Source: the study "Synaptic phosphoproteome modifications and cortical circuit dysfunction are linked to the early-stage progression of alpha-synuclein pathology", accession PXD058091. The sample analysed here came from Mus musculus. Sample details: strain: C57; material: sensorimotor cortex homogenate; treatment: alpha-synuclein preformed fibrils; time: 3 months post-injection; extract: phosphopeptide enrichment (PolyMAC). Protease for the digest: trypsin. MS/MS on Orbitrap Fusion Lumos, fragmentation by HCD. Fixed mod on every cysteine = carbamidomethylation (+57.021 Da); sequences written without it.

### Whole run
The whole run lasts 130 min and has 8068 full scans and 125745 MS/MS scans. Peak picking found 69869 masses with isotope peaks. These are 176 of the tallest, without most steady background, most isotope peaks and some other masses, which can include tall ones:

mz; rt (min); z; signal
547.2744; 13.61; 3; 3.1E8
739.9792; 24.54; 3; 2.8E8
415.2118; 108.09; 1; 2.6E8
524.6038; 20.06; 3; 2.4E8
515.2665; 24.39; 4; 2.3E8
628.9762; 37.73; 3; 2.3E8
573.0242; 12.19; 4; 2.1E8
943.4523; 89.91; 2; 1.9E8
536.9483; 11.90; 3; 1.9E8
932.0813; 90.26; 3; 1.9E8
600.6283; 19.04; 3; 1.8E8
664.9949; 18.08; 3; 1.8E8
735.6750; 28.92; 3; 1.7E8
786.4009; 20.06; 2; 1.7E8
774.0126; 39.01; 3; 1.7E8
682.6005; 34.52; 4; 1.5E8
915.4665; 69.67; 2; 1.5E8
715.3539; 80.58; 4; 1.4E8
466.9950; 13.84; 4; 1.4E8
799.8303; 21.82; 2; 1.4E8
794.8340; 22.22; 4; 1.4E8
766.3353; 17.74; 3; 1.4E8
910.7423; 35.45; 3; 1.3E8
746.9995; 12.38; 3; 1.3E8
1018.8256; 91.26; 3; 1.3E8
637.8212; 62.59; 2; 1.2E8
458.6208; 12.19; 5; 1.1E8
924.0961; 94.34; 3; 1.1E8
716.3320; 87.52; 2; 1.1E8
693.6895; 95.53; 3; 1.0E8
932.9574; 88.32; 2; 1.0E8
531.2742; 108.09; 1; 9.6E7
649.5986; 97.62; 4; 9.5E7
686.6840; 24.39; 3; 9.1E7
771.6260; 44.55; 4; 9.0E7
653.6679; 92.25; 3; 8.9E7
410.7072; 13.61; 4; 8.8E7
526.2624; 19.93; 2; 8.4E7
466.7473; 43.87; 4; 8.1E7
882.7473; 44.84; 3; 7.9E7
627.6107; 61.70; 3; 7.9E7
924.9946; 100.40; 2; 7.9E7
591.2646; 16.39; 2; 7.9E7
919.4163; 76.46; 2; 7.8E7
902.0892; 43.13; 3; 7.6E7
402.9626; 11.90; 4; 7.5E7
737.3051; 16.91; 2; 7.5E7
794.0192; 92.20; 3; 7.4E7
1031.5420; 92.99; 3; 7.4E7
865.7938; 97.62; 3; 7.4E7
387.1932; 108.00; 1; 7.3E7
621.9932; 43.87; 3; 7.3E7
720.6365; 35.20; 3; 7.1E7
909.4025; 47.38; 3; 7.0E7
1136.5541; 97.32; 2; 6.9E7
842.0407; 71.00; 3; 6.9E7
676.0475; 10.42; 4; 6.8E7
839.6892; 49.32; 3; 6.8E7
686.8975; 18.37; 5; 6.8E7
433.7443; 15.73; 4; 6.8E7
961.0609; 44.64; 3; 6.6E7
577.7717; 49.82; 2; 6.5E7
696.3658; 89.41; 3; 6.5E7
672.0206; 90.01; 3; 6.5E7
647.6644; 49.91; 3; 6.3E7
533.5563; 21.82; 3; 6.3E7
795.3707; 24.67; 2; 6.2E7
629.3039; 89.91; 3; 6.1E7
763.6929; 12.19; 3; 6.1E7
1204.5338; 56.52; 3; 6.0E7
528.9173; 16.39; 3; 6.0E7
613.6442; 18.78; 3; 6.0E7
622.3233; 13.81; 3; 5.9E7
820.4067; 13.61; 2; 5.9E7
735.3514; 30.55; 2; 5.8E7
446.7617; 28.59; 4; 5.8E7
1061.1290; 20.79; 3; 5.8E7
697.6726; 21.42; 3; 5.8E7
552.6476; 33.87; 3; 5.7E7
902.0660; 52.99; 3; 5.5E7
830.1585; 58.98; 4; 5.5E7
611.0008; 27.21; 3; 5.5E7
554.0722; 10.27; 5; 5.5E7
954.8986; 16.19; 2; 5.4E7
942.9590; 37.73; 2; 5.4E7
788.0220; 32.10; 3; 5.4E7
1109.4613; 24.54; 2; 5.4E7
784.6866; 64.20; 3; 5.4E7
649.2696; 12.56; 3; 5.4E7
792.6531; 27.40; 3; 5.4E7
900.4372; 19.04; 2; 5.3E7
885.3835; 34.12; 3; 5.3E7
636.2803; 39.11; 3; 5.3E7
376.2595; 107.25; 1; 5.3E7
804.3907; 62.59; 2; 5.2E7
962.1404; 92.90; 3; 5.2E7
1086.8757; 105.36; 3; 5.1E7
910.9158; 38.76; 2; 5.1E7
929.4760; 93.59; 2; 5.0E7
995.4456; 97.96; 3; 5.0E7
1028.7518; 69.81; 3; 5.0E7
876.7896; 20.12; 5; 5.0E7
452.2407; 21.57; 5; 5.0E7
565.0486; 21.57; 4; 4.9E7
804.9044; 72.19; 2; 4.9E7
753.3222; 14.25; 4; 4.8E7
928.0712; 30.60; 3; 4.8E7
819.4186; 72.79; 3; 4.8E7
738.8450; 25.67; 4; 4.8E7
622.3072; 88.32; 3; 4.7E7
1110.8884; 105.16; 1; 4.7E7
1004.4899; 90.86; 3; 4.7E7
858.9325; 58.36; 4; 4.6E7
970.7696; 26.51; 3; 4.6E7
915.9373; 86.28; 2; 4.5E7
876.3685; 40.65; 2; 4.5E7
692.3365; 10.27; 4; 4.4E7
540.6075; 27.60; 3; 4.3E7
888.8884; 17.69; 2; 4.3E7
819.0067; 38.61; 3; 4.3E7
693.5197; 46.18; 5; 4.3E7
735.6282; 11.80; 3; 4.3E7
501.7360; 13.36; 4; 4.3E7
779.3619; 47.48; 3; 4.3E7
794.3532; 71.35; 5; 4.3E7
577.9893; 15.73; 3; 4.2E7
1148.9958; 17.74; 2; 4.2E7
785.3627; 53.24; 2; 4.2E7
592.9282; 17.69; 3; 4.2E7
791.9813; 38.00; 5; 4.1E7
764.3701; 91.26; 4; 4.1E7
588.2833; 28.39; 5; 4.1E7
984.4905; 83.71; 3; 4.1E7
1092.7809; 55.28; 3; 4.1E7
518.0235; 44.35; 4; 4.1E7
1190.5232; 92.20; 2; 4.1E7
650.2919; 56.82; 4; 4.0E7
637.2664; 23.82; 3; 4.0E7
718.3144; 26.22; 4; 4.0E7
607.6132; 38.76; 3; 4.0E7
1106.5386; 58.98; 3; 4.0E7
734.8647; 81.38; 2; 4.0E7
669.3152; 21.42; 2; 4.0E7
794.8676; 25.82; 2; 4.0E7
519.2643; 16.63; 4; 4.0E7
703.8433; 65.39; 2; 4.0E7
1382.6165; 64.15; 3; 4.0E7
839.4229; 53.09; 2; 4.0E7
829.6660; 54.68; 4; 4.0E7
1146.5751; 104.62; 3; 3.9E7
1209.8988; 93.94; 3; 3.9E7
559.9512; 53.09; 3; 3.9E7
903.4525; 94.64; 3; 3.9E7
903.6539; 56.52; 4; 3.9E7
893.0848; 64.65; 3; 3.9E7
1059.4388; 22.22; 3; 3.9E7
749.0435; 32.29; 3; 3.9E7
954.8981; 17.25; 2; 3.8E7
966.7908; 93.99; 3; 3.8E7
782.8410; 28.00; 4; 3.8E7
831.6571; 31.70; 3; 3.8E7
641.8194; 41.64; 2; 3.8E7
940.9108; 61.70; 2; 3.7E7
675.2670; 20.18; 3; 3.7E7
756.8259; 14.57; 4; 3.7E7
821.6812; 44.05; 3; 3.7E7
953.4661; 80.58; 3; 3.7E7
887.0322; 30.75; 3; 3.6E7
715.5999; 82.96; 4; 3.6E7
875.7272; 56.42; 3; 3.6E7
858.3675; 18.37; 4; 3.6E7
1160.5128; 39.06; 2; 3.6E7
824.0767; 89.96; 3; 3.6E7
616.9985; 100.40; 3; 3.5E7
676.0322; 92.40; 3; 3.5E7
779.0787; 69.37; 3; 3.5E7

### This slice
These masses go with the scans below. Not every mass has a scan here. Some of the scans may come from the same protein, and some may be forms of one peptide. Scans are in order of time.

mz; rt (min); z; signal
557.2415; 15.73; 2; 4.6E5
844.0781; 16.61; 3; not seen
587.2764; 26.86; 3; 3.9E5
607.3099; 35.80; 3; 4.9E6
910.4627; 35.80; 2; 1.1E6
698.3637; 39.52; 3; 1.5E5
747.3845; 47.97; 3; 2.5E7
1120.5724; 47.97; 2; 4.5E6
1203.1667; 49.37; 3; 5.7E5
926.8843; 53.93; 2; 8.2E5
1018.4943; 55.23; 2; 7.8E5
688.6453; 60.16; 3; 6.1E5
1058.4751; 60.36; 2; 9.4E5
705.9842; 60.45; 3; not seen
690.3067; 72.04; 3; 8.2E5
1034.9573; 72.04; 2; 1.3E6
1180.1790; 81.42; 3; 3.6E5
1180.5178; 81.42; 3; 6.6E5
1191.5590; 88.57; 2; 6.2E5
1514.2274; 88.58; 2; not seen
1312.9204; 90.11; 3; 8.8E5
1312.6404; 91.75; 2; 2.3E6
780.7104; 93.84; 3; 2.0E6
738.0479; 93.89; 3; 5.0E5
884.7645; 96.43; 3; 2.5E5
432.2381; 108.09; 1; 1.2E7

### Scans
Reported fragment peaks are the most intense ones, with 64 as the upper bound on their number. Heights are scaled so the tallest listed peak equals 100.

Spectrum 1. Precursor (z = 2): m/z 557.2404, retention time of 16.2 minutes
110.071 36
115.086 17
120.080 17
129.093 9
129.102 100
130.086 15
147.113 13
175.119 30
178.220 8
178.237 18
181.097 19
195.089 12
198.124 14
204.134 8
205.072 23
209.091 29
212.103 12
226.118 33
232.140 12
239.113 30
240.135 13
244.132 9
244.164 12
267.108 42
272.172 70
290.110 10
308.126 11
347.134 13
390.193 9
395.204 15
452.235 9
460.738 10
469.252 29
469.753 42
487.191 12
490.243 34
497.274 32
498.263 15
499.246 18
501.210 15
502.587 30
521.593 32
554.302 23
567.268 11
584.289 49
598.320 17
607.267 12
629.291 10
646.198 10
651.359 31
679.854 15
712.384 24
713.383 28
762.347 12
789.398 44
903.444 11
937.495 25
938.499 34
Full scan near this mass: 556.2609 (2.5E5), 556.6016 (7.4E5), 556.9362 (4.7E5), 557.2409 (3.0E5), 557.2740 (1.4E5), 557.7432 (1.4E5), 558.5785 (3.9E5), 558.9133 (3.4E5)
Marked peaks:
175.119 → y1
181.097 → a2
209.091 → b2
272.172 → y2
497.274 → y4
554.302 → y5
651.359 → y6
Putative peptide: [-17.0265]-QPSS[+79.9663]PGPQPR (moderate, 70%); alternatively [-17.0265]-QPS[+79.9663]SPGPQPR (very weak, 5%); alternatively another sequence or form (very weak, 25%)

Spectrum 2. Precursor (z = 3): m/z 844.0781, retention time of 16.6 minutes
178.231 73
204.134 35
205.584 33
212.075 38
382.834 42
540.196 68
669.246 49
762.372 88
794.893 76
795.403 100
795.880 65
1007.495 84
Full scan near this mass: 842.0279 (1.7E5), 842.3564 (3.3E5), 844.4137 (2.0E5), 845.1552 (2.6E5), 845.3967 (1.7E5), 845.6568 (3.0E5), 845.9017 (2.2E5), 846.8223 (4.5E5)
Marked peaks:
204.134 → y2
540.196 → b5
669.246 → b6
762.372 → y16^2
1007.495 → b9
Putative peptide: SEGHEEKPLPPAQSQTQEGGPAAGK (weak, 60%); alternatively another sequence or form (weak, 40%)

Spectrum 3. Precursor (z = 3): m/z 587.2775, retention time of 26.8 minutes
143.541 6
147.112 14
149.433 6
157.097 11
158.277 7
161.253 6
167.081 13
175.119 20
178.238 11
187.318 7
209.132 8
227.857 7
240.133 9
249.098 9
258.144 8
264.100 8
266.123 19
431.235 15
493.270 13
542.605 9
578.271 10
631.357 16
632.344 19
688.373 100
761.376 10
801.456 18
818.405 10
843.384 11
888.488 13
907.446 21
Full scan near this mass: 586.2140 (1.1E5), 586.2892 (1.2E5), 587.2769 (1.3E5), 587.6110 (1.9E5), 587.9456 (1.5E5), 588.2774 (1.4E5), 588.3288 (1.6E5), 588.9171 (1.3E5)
Marked peaks:
175.119 → y1
240.133 → internal-SLG-18
258.144 → internal-SLG
431.235 → y3
493.270 → y9^2
631.357 → y5
688.373 → y6
801.456 → y7
888.488 → y8
Putative peptide: KKS[+79.9663]PSS[+79.9663]PSLGSLQQR (weak, 60%); alternatively KKS[+79.9663]PS[+79.9663]SPSLGSLQQR (very weak, 20%); alternatively KKSPS[+79.9663]S[+79.9663]PSLGSLQQR (very weak, 15%)

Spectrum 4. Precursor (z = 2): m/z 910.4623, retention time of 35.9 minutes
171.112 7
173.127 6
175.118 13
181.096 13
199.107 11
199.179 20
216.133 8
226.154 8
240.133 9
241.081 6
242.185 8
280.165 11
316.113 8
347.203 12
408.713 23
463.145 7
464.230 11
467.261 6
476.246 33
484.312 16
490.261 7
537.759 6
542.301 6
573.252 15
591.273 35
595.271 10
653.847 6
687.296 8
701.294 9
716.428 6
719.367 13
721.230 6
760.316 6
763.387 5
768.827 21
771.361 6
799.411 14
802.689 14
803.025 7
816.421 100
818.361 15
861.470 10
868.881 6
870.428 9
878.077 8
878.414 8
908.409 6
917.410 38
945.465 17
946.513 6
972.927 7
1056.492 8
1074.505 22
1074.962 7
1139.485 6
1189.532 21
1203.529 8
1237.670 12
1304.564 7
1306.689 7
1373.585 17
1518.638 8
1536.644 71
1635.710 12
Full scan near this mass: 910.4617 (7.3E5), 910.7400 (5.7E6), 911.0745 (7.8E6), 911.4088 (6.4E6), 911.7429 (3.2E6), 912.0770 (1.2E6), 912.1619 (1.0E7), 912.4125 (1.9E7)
Marked peaks:
173.127 → a2
490.261 → y4
542.301 → y9^2
653.847 → y12-98^2
716.428 → y6
861.470 → precursor-98^2
1237.670 → y11
1306.689 → y12-98
Putative peptide: ISSKS[+79.9663]PGHMVILNQTK (strong, 90%)

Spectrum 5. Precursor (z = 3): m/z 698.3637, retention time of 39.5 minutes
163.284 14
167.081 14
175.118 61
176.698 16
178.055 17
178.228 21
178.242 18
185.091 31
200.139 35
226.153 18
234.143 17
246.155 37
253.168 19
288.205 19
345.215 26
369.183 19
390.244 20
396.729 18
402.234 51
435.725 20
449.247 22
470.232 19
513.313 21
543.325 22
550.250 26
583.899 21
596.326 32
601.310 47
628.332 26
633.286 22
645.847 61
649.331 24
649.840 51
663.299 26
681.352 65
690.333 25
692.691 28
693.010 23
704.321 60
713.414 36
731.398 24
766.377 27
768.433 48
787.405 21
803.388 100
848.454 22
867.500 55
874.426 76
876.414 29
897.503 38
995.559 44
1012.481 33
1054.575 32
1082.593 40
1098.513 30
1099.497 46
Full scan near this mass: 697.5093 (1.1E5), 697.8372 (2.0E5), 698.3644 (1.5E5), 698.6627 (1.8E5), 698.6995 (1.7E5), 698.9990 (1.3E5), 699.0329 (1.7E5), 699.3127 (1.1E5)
Marked peaks:
175.118 → y1
246.155 → y2
253.168 → b2-17
633.286 → y5
645.847 → b12^2
690.333 → y13-17^2
692.691 → precursor-17^3
704.321 → y6
768.433 → b7
803.388 → y7
867.500 → b8
874.426 → y8
995.559 → b9
1082.593 → b10
1098.513 → y10
Putative peptide: LRGIEQAVQSHAVAEEEAR (very strong, 99%)

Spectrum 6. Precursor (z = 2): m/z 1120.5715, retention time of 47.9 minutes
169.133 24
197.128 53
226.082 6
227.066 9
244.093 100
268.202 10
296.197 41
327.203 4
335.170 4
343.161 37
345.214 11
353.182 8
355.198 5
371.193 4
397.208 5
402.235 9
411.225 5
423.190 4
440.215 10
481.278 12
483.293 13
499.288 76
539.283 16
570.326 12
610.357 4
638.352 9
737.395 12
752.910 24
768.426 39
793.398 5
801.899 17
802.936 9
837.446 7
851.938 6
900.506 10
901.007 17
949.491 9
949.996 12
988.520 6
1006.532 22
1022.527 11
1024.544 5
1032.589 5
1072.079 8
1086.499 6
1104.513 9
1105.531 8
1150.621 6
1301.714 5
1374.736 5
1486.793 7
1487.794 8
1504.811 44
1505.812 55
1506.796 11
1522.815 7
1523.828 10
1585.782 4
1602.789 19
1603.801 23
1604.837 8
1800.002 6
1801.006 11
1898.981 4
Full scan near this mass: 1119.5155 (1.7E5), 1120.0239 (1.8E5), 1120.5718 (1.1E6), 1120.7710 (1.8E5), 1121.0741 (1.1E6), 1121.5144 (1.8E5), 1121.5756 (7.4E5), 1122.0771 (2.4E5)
Marked peaks:
169.133 → internal-VP-28
197.128 → internal-VP
226.082 → b2-18
227.066 → b2-17
244.093 → b2
296.197 → internal-VPV
327.203 → y3-18
343.161 → b3
345.214 → y3
353.182 → internal-PGPT
355.198 → internal-PGSL
402.235 → y4
423.190 → b4-17
440.215 → b4
481.278 → y5-18
483.293 → internal-PGSLK
499.288 → y5
539.283 → b5
570.326 → y6
610.357 → a6
638.352 → b6
752.910 → y16-98^2
768.426 → y8
801.899 → y16^2
837.446 → y9-98
900.506 → y19-98^2
901.007 → y19-98^2 M+1
949.491 → y19^2
949.996 → y19^2 M+1
1022.527 → y11-98
1150.621 → y12-98
1374.736 → b14-98
1504.811 → y16-98
1505.812 → y16-98 M+1
1602.789 → y16
1603.801 → y16 M+1
1800.002 → y19-98
1801.006 → y19-98 M+1
Putative peptide: DQVPVVPGSLKGQS[+79.9663]PTAPGPTK (very strong, 98%)

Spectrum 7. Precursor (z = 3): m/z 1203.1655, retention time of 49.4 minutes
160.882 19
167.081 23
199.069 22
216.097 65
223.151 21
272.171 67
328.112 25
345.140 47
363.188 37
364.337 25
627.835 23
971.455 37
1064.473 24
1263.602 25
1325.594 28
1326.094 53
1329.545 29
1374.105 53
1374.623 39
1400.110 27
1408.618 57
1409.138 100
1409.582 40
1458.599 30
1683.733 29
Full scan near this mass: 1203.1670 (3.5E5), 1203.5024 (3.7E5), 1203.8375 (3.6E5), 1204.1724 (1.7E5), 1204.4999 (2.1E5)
Marked peaks:
199.069 → b2-17
216.097 → b2
328.112 → b3-17
345.140 → b3
363.188 → y3
971.455 → y8
1325.594 → y25^2
1326.094 → y25^2 M+1
1329.545 → y12
1400.110 → y26-18^2
1408.618 → y27-98^2
1458.599 → y13
1683.733 → y15
Putative peptide: SQETSCPS[+79.9663]PASSVASHETPKEGADDFGEFQSEK picked at isotope +1 (moderate, 70%); alternatively SQETSCPSPASSVASHET[+79.9663]PKEGADDFGEFQSEK picked at isotope +1 (very weak, 5%); alternatively SQETS[+79.9663]CPSPASSVASHETPKEGADDFGEFQSEK picked at isotope +1 (very weak, 5%); alternatively another sequence or form (very weak, 20%)

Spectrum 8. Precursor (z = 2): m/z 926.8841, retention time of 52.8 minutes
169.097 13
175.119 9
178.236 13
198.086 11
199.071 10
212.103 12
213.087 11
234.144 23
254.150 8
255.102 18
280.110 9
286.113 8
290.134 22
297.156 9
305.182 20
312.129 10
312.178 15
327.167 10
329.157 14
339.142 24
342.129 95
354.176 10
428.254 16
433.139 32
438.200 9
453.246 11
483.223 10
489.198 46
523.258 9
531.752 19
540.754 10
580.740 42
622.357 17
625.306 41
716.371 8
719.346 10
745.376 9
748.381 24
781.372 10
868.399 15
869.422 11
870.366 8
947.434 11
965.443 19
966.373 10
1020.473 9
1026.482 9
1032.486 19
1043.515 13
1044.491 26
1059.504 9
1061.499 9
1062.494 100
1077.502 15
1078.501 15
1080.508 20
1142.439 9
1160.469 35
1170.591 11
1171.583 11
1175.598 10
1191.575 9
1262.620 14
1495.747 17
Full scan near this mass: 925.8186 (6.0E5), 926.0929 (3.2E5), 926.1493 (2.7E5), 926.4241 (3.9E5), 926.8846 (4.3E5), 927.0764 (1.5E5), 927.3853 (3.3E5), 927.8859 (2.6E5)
Marked peaks:
175.119 → y1
312.178 → y2
433.139 → b3
483.223 → y9-98^2
531.752 → y10-98^2
580.740 → y10^2
625.306 → y5
868.399 → y8-98
965.443 → y9-98
966.373 → y8
1062.494 → y10-98
1160.469 → y10
Putative peptide: [+42.0106]-TECFLPPSSS[+79.9663]PSEHR (strong, 90%); alternatively [+42.0106]-TECFLPPSS[+79.9663]SPSEHR (very weak, 5%)

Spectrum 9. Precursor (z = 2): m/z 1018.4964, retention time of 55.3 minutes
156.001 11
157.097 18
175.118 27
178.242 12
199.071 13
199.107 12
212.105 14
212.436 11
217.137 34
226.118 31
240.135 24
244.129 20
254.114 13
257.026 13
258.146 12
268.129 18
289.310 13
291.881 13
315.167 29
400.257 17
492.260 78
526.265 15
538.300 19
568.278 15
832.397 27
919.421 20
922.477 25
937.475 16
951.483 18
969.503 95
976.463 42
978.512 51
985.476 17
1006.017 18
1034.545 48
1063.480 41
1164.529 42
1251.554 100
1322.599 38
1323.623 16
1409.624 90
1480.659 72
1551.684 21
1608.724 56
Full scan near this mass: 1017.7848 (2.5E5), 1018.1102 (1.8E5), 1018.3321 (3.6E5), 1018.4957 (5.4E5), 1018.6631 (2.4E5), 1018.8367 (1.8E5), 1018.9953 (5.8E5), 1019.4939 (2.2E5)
Marked peaks:
175.118 → y1
226.118 → internal-GPA
240.135 → b3-18
258.146 → b3
315.167 → b4
492.260 → y4
538.300 → b7-18
832.397 → y8
919.421 → y9
976.463 → y10
1063.480 → y11
1164.529 → y12
1251.554 → y13
1322.599 → y14
1409.624 → y15
1480.659 → y16
1551.684 → y17
1608.724 → y18
Putative peptide: SGLGLGAASASTSGSGPADSVMR (strong, 90%)

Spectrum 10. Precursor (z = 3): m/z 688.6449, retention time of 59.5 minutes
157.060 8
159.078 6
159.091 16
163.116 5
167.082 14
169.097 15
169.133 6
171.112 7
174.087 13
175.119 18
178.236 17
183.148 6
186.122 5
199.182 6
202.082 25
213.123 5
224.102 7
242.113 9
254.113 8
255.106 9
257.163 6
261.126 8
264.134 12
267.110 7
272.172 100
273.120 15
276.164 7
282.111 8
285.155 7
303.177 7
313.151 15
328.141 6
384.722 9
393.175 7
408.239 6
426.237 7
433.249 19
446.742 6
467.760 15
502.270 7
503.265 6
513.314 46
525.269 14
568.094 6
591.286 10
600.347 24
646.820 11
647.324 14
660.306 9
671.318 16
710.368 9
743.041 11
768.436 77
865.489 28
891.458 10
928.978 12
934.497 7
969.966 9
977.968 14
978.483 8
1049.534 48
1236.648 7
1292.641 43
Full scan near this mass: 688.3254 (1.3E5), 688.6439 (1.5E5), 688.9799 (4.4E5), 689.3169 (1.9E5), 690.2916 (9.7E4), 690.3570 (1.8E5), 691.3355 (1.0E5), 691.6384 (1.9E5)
Marked peaks:
159.078 → internal-SA
159.091 → imm. W
169.097 → internal-PA
174.087 → a2
175.119 → y1
202.082 → b2
255.106 → b3-18
257.163 → y4^2
273.120 → b3
303.177 → y2
384.722 → y7^2
426.237 → internal-SPLQ
433.249 → y8^2
467.760 → y9-98^2
513.314 → y4
525.269 → y10-98^2
600.347 → y5
646.820 → y12-98^2
647.324 → y12-98^2 M+1
768.436 → y7
865.489 → y8
1049.534 → y10-98
1292.641 → y12-98
Putative peptide: NSAGGTSVGWDS[+79.9663]PPASPLQR (very strong, 99%)

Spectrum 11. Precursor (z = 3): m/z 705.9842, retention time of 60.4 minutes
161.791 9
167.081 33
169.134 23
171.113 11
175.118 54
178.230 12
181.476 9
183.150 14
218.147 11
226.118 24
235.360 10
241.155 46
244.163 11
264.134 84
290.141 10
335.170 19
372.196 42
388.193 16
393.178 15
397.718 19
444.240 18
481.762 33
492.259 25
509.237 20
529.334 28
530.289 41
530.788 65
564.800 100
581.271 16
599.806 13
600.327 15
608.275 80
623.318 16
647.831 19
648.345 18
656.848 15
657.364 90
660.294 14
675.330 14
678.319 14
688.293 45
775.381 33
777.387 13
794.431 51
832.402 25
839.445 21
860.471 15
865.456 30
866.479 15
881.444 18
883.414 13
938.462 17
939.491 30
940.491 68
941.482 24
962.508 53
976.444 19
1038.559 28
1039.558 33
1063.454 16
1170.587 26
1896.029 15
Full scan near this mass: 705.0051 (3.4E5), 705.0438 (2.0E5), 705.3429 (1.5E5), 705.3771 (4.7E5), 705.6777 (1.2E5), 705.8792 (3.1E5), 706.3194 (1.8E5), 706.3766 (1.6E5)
Marked peaks:
175.118 → y1
388.193 → y7^2
492.259 → y4
678.319 → y6
775.381 → y7
832.402 → y8
976.444 → y10
Putative peptide: SGLGLGAASASTS[+79.9663]GSGPADSVMR (very weak, 30%); alternatively SGLGLGAASAS[+79.9663]TSGSGPADSVMR (very weak, 20%); alternatively S[+79.9663]GLGLGAASASTSGSGPADSVMR (very weak, 15%); alternatively SGLGLGAAS[+79.9663]ASTSGSGPADSVMR (very weak, 15%); alternatively another sequence or form (very weak, 20%)

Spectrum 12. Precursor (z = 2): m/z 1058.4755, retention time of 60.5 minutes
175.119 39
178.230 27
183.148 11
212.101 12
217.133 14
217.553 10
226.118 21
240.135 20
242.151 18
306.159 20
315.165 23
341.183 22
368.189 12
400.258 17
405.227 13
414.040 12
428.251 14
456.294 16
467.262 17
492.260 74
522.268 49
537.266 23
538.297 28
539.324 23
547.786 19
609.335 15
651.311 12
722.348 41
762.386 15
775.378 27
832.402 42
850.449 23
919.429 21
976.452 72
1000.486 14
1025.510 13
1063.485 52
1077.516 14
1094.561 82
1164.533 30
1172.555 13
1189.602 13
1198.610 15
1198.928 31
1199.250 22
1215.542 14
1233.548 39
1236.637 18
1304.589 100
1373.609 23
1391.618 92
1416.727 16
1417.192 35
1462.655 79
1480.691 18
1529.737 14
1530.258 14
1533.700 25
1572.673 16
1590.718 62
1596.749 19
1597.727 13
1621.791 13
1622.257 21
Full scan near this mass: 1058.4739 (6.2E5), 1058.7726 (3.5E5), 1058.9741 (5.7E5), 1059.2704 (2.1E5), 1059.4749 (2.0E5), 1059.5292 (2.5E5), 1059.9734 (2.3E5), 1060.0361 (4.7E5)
Compared with scan 9, this peptide measures about 79.96 Da heavier. Recurring here: that scan's b4, y1, y4, y8, y9, y10, y11 and y12.
Marked peaks:
175.119 → y1
226.118 → internal-GPA
240.135 → b3-18
242.151 → internal-LGA
306.159 → y2
315.165 → b4
400.258 → a5
405.227 → y3
428.251 → b5
467.262 → b6-18
492.260 → y4
538.297 → b7-18
609.335 → b8-18
775.378 → y7
832.402 → y8
919.429 → y9
976.452 → y10
1063.485 → y11
1164.533 → y12
1233.548 → y13-98
1304.589 → y14-98
1391.618 → y15-98
1462.655 → y16-98
1533.700 → y17-98
1590.718 → y18-98
Putative peptide: SGLGLGAASAS[+79.9663]TSGSGPADSVMR (very strong, 98%)

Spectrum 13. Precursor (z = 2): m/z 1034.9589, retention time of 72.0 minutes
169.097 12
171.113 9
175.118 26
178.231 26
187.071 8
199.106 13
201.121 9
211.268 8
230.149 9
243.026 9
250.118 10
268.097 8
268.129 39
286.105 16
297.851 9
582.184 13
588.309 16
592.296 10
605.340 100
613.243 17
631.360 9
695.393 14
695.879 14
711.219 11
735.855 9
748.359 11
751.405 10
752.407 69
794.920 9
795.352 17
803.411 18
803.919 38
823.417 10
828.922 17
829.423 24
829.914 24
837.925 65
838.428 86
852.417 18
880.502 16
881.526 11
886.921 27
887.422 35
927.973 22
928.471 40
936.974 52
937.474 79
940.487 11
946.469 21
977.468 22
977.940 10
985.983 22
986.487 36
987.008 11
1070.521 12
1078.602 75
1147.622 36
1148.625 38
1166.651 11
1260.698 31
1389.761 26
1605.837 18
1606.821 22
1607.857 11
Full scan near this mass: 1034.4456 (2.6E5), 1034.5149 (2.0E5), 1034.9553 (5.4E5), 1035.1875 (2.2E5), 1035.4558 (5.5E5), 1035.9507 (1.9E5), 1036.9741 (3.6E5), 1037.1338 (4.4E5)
Marked peaks:
171.113 → a2
175.118 → y1
199.106 → b2
230.149 → internal-TK
268.129 → b3-98
582.184 → b5
588.309 → y5-17
605.340 → y5
613.243 → b6-98
711.219 → b6
735.855 → y12-17^2
752.407 → y6
803.411 → y14-98^2
880.502 → y7
886.921 → y15-98^2
887.422 → y15-98^2 M+1
1078.602 → y9
1147.622 → y10-98
1148.625 → y10-98 M+1
1260.698 → y11-98
1389.761 → y12-98
1605.837 → y14-98
Putative peptide: TPS[+79.9663]SEEIS[+79.9663]PTKFPGLYR (very strong, 98%)

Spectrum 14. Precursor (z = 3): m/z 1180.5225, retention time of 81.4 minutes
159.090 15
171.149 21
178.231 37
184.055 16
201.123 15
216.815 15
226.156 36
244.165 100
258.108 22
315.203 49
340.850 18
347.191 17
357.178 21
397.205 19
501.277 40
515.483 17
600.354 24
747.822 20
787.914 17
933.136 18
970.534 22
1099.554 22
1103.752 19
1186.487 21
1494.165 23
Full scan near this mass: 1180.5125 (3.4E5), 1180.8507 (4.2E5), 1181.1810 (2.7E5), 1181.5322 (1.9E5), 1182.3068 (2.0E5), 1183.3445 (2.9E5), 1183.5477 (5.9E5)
Marked peaks:
159.090 → imm. W
171.149 → a2
226.156 → y2-18
244.165 → y2
258.108 → internal-QE
315.203 → y3
357.178 → internal-QEV
397.205 → internal-PIAD
501.277 → y4
600.354 → y5
970.534 → y8
Putative peptide: VVKPT[+79.9663]PIADHDSESDDEEDS[+79.9663]LELQEVWAPK picked at isotope +1 (very weak, 20%); alternatively VVKPT[+79.9663]PIADHDS[+79.9663]ESDDEEDSLELQEVWAPK picked at isotope +1 (very weak, 15%); alternatively VVKPT[+79.9663]PIADHDSES[+79.9663]DDEEDSLELQEVWAPK picked at isotope +1 (very weak, 15%); alternatively VVKPTPIADHDSES[+79.9663]DDEEDS[+79.9663]LELQEVWAPK picked at isotope +1 (very weak, 5%); alternatively another sequence or form (weak, 45%)

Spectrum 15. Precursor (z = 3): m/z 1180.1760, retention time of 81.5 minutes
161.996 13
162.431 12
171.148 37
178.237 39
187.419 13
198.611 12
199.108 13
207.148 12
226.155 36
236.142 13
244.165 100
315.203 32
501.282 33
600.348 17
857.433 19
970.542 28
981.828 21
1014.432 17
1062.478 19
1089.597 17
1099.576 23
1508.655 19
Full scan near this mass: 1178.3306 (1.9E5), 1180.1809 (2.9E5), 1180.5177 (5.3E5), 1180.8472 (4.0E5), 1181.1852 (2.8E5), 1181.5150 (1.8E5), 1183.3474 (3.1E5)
Marked peaks:
171.148 → a2
226.155 → y2-18
244.165 → y2
315.203 → y3
501.282 → y4
600.348 → y5
970.542 → y8
1099.576 → y9
Putative peptide: VVKPT[+79.9663]PIADHDS[+79.9663]ESDDEEDSLELQEVWAPK (very weak, 15%); alternatively VVKPT[+79.9663]PIADHDSES[+79.9663]DDEEDSLELQEVWAPK (very weak, 15%); alternatively VVKPT[+79.9663]PIADHDSESDDEEDS[+79.9663]LELQEVWAPK (very weak, 15%); alternatively VVKPTPIADHDS[+79.9663]ES[+79.9663]DDEEDSLELQEVWAPK (very weak, 5%); alternatively another sequence or form (weak, 50%)

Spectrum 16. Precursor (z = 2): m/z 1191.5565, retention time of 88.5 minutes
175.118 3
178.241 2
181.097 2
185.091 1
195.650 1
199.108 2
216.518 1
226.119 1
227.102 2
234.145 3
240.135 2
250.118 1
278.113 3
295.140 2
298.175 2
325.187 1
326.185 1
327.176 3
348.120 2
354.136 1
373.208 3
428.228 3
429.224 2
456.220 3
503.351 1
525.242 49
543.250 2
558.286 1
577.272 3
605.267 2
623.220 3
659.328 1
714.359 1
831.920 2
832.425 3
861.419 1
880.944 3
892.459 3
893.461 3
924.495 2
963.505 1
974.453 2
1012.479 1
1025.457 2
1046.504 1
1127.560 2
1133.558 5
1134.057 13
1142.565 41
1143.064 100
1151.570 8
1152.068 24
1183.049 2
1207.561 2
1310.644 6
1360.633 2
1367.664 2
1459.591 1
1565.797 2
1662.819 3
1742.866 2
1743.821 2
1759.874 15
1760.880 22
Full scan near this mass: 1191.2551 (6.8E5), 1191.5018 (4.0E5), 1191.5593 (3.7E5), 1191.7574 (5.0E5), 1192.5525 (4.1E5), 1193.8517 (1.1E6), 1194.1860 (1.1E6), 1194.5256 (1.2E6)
Marked peaks:
175.118 → y1
298.175 → internal-PIS
327.176 → b3
428.228 → a4
456.220 → b4
525.242 → b5-98
623.220 → b5
714.359 → y6
831.920 → y16^2
832.425 → y16^2 M+1
924.495 → y8
974.453 → b10-98
1142.565 → precursor-98^2
1143.064 → precursor-98^2 M+1
1183.049 → precursor-17^2
1310.644 → y12
1360.633 → b14-98
1565.797 → y15
1662.819 → y16
1742.866 → y17-17
1759.874 → y17
1760.880 → y17 M+1
Putative peptide: [+42.0106]-AGRES[+79.9663]PPPSAPSMAPISFGFTR (strong, 90%)

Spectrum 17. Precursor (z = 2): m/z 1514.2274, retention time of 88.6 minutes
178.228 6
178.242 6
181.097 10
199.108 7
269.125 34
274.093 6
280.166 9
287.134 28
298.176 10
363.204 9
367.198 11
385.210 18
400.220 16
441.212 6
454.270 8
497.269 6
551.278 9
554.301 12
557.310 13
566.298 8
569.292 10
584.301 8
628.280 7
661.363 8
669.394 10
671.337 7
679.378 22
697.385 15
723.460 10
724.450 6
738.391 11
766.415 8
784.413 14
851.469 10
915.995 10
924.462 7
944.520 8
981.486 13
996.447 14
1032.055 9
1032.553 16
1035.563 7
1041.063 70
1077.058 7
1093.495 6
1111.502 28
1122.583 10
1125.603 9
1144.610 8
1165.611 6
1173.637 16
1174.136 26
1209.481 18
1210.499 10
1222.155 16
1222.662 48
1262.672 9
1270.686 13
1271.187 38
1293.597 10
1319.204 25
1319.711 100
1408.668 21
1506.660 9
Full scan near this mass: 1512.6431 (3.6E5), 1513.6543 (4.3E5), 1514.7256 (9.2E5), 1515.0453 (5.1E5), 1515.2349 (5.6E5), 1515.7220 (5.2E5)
Marked peaks:
269.125 → b3-18
280.166 → internal-PTV-18
287.134 → b3
298.176 → internal-PTV
385.210 → internal-PTVS
400.220 → b4
441.212 → internal-PPVM[+15.9949]
497.269 → b5
554.301 → internal-PPVM[+15.9949]I
569.292 → internal-PTVSPS
669.394 → a7
679.378 → b7-18
697.385 → b7
766.415 → b8-18
784.413 → b8
981.486 → y18-98^2
1111.502 → y10-98
1144.610 → b12-18
1209.481 → y10
1408.668 → y13-98
1506.660 → y13
Putative peptide: GTQLPTVSPSPPVM[+15.9949]IPTVPHTEYIEGS[+79.9663]P (moderate, 65%); alternatively GTQLPTVSPSPPVM[+15.9949]IPTVPHT[+79.9663]EYIEGSP (very weak, 25%)

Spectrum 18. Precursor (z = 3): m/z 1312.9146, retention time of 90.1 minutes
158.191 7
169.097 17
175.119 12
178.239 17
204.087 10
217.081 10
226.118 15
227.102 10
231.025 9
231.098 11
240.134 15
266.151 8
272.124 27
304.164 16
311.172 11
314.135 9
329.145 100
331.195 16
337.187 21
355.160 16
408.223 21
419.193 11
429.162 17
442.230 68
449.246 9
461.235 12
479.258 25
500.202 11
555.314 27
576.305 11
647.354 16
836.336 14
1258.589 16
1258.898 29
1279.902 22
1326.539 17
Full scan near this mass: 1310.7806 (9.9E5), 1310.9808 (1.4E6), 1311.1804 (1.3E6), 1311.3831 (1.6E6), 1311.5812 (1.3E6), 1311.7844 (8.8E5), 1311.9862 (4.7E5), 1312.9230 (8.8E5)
Marked peaks: nothing assigned
Putative peptide: no peptide assigned

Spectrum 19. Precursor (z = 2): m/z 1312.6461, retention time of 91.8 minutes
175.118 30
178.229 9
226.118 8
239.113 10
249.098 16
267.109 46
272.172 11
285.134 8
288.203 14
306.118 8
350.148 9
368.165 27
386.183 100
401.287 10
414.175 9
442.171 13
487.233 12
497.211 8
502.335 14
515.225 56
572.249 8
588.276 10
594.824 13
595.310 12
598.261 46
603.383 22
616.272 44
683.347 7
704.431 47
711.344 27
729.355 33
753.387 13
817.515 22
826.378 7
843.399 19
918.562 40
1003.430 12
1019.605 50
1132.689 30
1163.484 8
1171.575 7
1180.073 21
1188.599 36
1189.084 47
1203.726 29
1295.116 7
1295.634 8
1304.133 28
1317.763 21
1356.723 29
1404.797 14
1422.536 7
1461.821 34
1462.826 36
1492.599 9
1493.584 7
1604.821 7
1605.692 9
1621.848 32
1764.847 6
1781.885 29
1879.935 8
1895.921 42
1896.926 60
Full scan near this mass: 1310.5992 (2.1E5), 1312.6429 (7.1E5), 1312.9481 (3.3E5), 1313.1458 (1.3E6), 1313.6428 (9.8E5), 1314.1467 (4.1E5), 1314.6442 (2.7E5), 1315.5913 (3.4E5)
Marked peaks:
175.118 → y1
239.113 → internal-HE-28
249.098 → internal-HE-18
267.109 → internal-HE
285.134 → internal-FH
288.203 → y2
386.183 → b3
401.287 → y3
414.175 → internal-FHE
487.233 → a4
497.211 → b4-18
502.335 → y4
515.225 → b4
588.276 → a5
598.261 → b5-18
603.383 → y5
616.272 → b5
704.431 → y6
711.344 → b6-18
729.355 → b6
817.515 → y7
826.378 → b7-17
843.399 → b7
918.562 → y8
1003.430 → b8
1019.605 → y9
1132.689 → y10
1180.073 → y21-17^2
1203.726 → y11
1304.133 → precursor-17^2
1317.763 → y12
1404.797 → y13
1461.821 → y14
1462.826 → y14 M+1
1492.599 → b13
1604.821 → y15-17
1605.692 → b14
1621.848 → y15
1764.847 → y16-17
1781.885 → y16
1895.921 → y17
1896.926 → y17 M+1
Putative peptide: TFHETLNCCGSNALTTLTTTILR (very strong, 99%)

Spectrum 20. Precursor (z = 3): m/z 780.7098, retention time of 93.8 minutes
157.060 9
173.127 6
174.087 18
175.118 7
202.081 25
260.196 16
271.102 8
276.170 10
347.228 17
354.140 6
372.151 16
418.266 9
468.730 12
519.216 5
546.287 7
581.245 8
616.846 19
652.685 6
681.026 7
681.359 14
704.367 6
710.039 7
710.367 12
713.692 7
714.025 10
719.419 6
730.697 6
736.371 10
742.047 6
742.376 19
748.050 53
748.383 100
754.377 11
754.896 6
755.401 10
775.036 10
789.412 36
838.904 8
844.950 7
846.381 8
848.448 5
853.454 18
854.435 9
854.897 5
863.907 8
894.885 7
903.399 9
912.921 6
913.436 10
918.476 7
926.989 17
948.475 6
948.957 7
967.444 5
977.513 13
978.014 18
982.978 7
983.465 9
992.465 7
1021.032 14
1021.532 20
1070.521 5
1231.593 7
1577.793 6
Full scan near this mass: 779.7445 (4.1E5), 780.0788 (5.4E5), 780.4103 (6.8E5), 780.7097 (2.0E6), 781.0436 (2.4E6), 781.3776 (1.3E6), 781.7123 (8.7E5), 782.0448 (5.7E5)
Marked peaks:
174.087 → a2
202.081 → b2
260.196 → y2
271.102 → b3-18
276.170 → internal-FK
347.228 → y3
372.151 → b4-18
418.266 → y4
519.216 → b5-18
616.846 → y11^2
681.359 → y12^2
719.419 → y7
748.050 → precursor-98^3
748.383 → precursor-98^3 M+1
754.896 → y13^2
755.401 → y13^2 M+1
775.036 → precursor-17^3
789.412 → y14-98^2
853.454 → y15-98^2
903.399 → b15-18^2
926.989 → y16-98^2
977.513 → y17-98^2
978.014 → y17-98^2 M+1
1021.032 → y18-98^2
1021.532 → y18-98^2 M+1
1577.793 → y14-98
Putative peptide: NSSTFKS[+79.9663]FEERVETTVASLK (very strong, 99%)

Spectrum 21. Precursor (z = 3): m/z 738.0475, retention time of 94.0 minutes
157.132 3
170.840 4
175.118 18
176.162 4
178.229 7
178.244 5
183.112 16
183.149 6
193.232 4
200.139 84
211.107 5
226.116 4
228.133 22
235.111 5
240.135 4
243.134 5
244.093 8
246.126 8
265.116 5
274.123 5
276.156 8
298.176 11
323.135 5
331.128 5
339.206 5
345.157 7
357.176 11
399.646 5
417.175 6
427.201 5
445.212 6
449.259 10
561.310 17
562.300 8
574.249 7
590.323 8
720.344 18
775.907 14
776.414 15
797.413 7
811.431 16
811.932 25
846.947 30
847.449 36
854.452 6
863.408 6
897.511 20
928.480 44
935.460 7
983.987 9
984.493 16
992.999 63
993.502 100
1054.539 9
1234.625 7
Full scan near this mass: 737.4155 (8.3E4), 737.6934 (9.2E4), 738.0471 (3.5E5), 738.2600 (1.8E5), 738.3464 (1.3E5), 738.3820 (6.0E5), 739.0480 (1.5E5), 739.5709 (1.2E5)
Marked peaks:
175.118 → y1
200.139 → a2
211.107 → b2-17
228.133 → b2
243.134 → internal-IE
357.176 → b3
561.310 → y4
574.249 → b5-17
775.907 → y13^2
776.414 → y13^2 M+1
811.431 → y14^2
811.932 → y14^2 M+1
846.947 → y15^2
847.449 → y15^2 M+1
928.480 → y16^2
935.460 → y7-17
983.987 → y17-18^2
984.493 → y17-17^2
992.999 → y17^2
993.502 → y17^2 M+1
Putative peptide: NIEYAASVLEAVYIDETRR (strong, 90%)

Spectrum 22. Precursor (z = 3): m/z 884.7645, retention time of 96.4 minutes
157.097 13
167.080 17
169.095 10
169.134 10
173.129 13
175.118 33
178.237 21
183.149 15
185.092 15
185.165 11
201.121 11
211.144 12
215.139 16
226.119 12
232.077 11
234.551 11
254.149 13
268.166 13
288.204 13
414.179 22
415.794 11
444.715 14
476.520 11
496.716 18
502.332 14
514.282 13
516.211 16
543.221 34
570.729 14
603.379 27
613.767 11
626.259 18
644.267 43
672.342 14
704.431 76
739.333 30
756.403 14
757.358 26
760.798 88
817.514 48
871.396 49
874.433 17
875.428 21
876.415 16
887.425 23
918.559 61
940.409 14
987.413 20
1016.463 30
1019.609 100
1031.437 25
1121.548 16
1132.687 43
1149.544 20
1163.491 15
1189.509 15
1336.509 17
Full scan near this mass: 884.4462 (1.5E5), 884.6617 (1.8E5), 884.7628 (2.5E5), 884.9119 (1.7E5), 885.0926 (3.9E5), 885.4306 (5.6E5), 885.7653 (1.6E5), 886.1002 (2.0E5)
Against scan 19, this peptide measures about 27.99 Da heavier. Shared peaks include scan 19's y2, y4, y5, y6, y7, y8, y9 and y10. Shifted by that mass: scan 19's b3 to 414.179, b4 to 543.221, b5 to 644.267, b6 to 757.358, b7 to 871.396.
Marked peaks:
175.118 → y1
215.139 → internal-TL
288.204 → y2
414.179 → b3
502.332 → y4
516.211 → b8^2
543.221 → b4
603.379 → y5
626.259 → b5-18
644.267 → b5
704.431 → y6
739.333 → b6-18
757.358 → b6
760.798 → b13^2
817.514 → y7
871.396 → b7
918.559 → y8
1016.463 → b18-18^2
1019.609 → y9
1031.437 → b8
1132.687 → y10
Putative peptide: [+27.9949]-TFHETLNCCGSNALTTLTTTILR (strong, 90%)

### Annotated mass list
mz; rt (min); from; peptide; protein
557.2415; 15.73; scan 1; [-17.0265]-QPSS[+79.9663]PGPQPR (uncertain); Snta1, if the peptide is right
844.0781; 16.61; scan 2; SEGHEEKPLPPAQSQTQEGGPAAGK (uncertain); Map6, if the peptide is right
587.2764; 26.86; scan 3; KKS[+79.9663]PSS[+79.9663]PSLGSLQQR (site uncertain); Clip3
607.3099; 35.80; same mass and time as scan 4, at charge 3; ISSKS[+79.9663]PGHMVILNQTK; Sltm
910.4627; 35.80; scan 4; ISSKS[+79.9663]PGHMVILNQTK; Sltm
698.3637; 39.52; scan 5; LRGIEQAVQSHAVAEEEAR; Immt
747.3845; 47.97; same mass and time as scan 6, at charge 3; DQVPVVPGSLKGQS[+79.9663]PTAPGPTK; Map6
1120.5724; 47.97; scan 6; DQVPVVPGSLKGQS[+79.9663]PTAPGPTK; Map6
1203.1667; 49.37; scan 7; SQETSCPS[+79.9663]PASSVASHETPKEGADDFGEFQSEK picked at isotope +1 (uncertain); Synrg, if the peptide is right
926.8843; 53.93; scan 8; [+42.0106]-TECFLPPSSS[+79.9663]PSEHR (site uncertain); Ralbp1
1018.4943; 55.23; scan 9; SGLGLGAASASTSGSGPADSVMR; Map6
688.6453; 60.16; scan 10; NSAGGTSVGWDS[+79.9663]PPASPLQR; Snta1
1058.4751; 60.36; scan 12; SGLGLGAASAS[+79.9663]TSGSGPADSVMR; Map6
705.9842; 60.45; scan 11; SGLGLGAASASTS[+79.9663]GSGPADSVMR (only a guess); Map6, if the peptide is right
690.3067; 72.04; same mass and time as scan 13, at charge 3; TPS[+79.9663]SEEIS[+79.9663]PTKFPGLYR; Ralbp1
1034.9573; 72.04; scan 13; TPS[+79.9663]SEEIS[+79.9663]PTKFPGLYR; Ralbp1
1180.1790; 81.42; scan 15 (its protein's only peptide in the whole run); VVKPT[+79.9663]PIADHDS[+79.9663]ESDDEEDSLELQEVWAPK (only a guess); Fbxo38, if the peptide is right (rests on one peptide)
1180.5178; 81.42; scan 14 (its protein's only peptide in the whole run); VVKPT[+79.9663]PIADHDSESDDEEDS[+79.9663]LELQEVWAPK picked at isotope +1 (only a guess); Fbxo38, if the peptide is right (rests on one peptide)
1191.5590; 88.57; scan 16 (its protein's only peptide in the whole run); [+42.0106]-AGRES[+79.9663]PPPSAPSMAPISFGFTR; Gpkow (rests on one peptide)
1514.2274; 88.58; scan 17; GTQLPTVSPSPPVM[+15.9949]IPTVPHTEYIEGS[+79.9663]P (site uncertain); Map6
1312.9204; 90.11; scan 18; unknown; -
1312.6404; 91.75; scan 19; TFHETLNCCGSNALTTLTTTILR; Cd81
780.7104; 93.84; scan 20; NSSTFKS[+79.9663]FEERVETTVASLK; Tpd52l1
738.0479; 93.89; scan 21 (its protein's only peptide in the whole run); NIEYAASVLEAVYIDETRR; Pde1a (rests on one peptide)
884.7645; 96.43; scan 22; [+27.9949]-TFHETLNCCGSNALTTLTTTILR; Cd81
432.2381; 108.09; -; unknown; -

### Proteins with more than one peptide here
- Scans 6, 9, 12 and 17: 3 peptides of Microtubule-associated protein 6 (Map6, Q7TSJ2). These scans cover residues 98-120, 619-640 and 879-906 of its 906 residues. Scans 2 and 11 may belong here too.
- Scans 8 and 13: 2 peptides of RalA-binding protein 1 (Ralbp1, Q62172). These scans cover residues 2-16 and 27-43 of its 648 residues.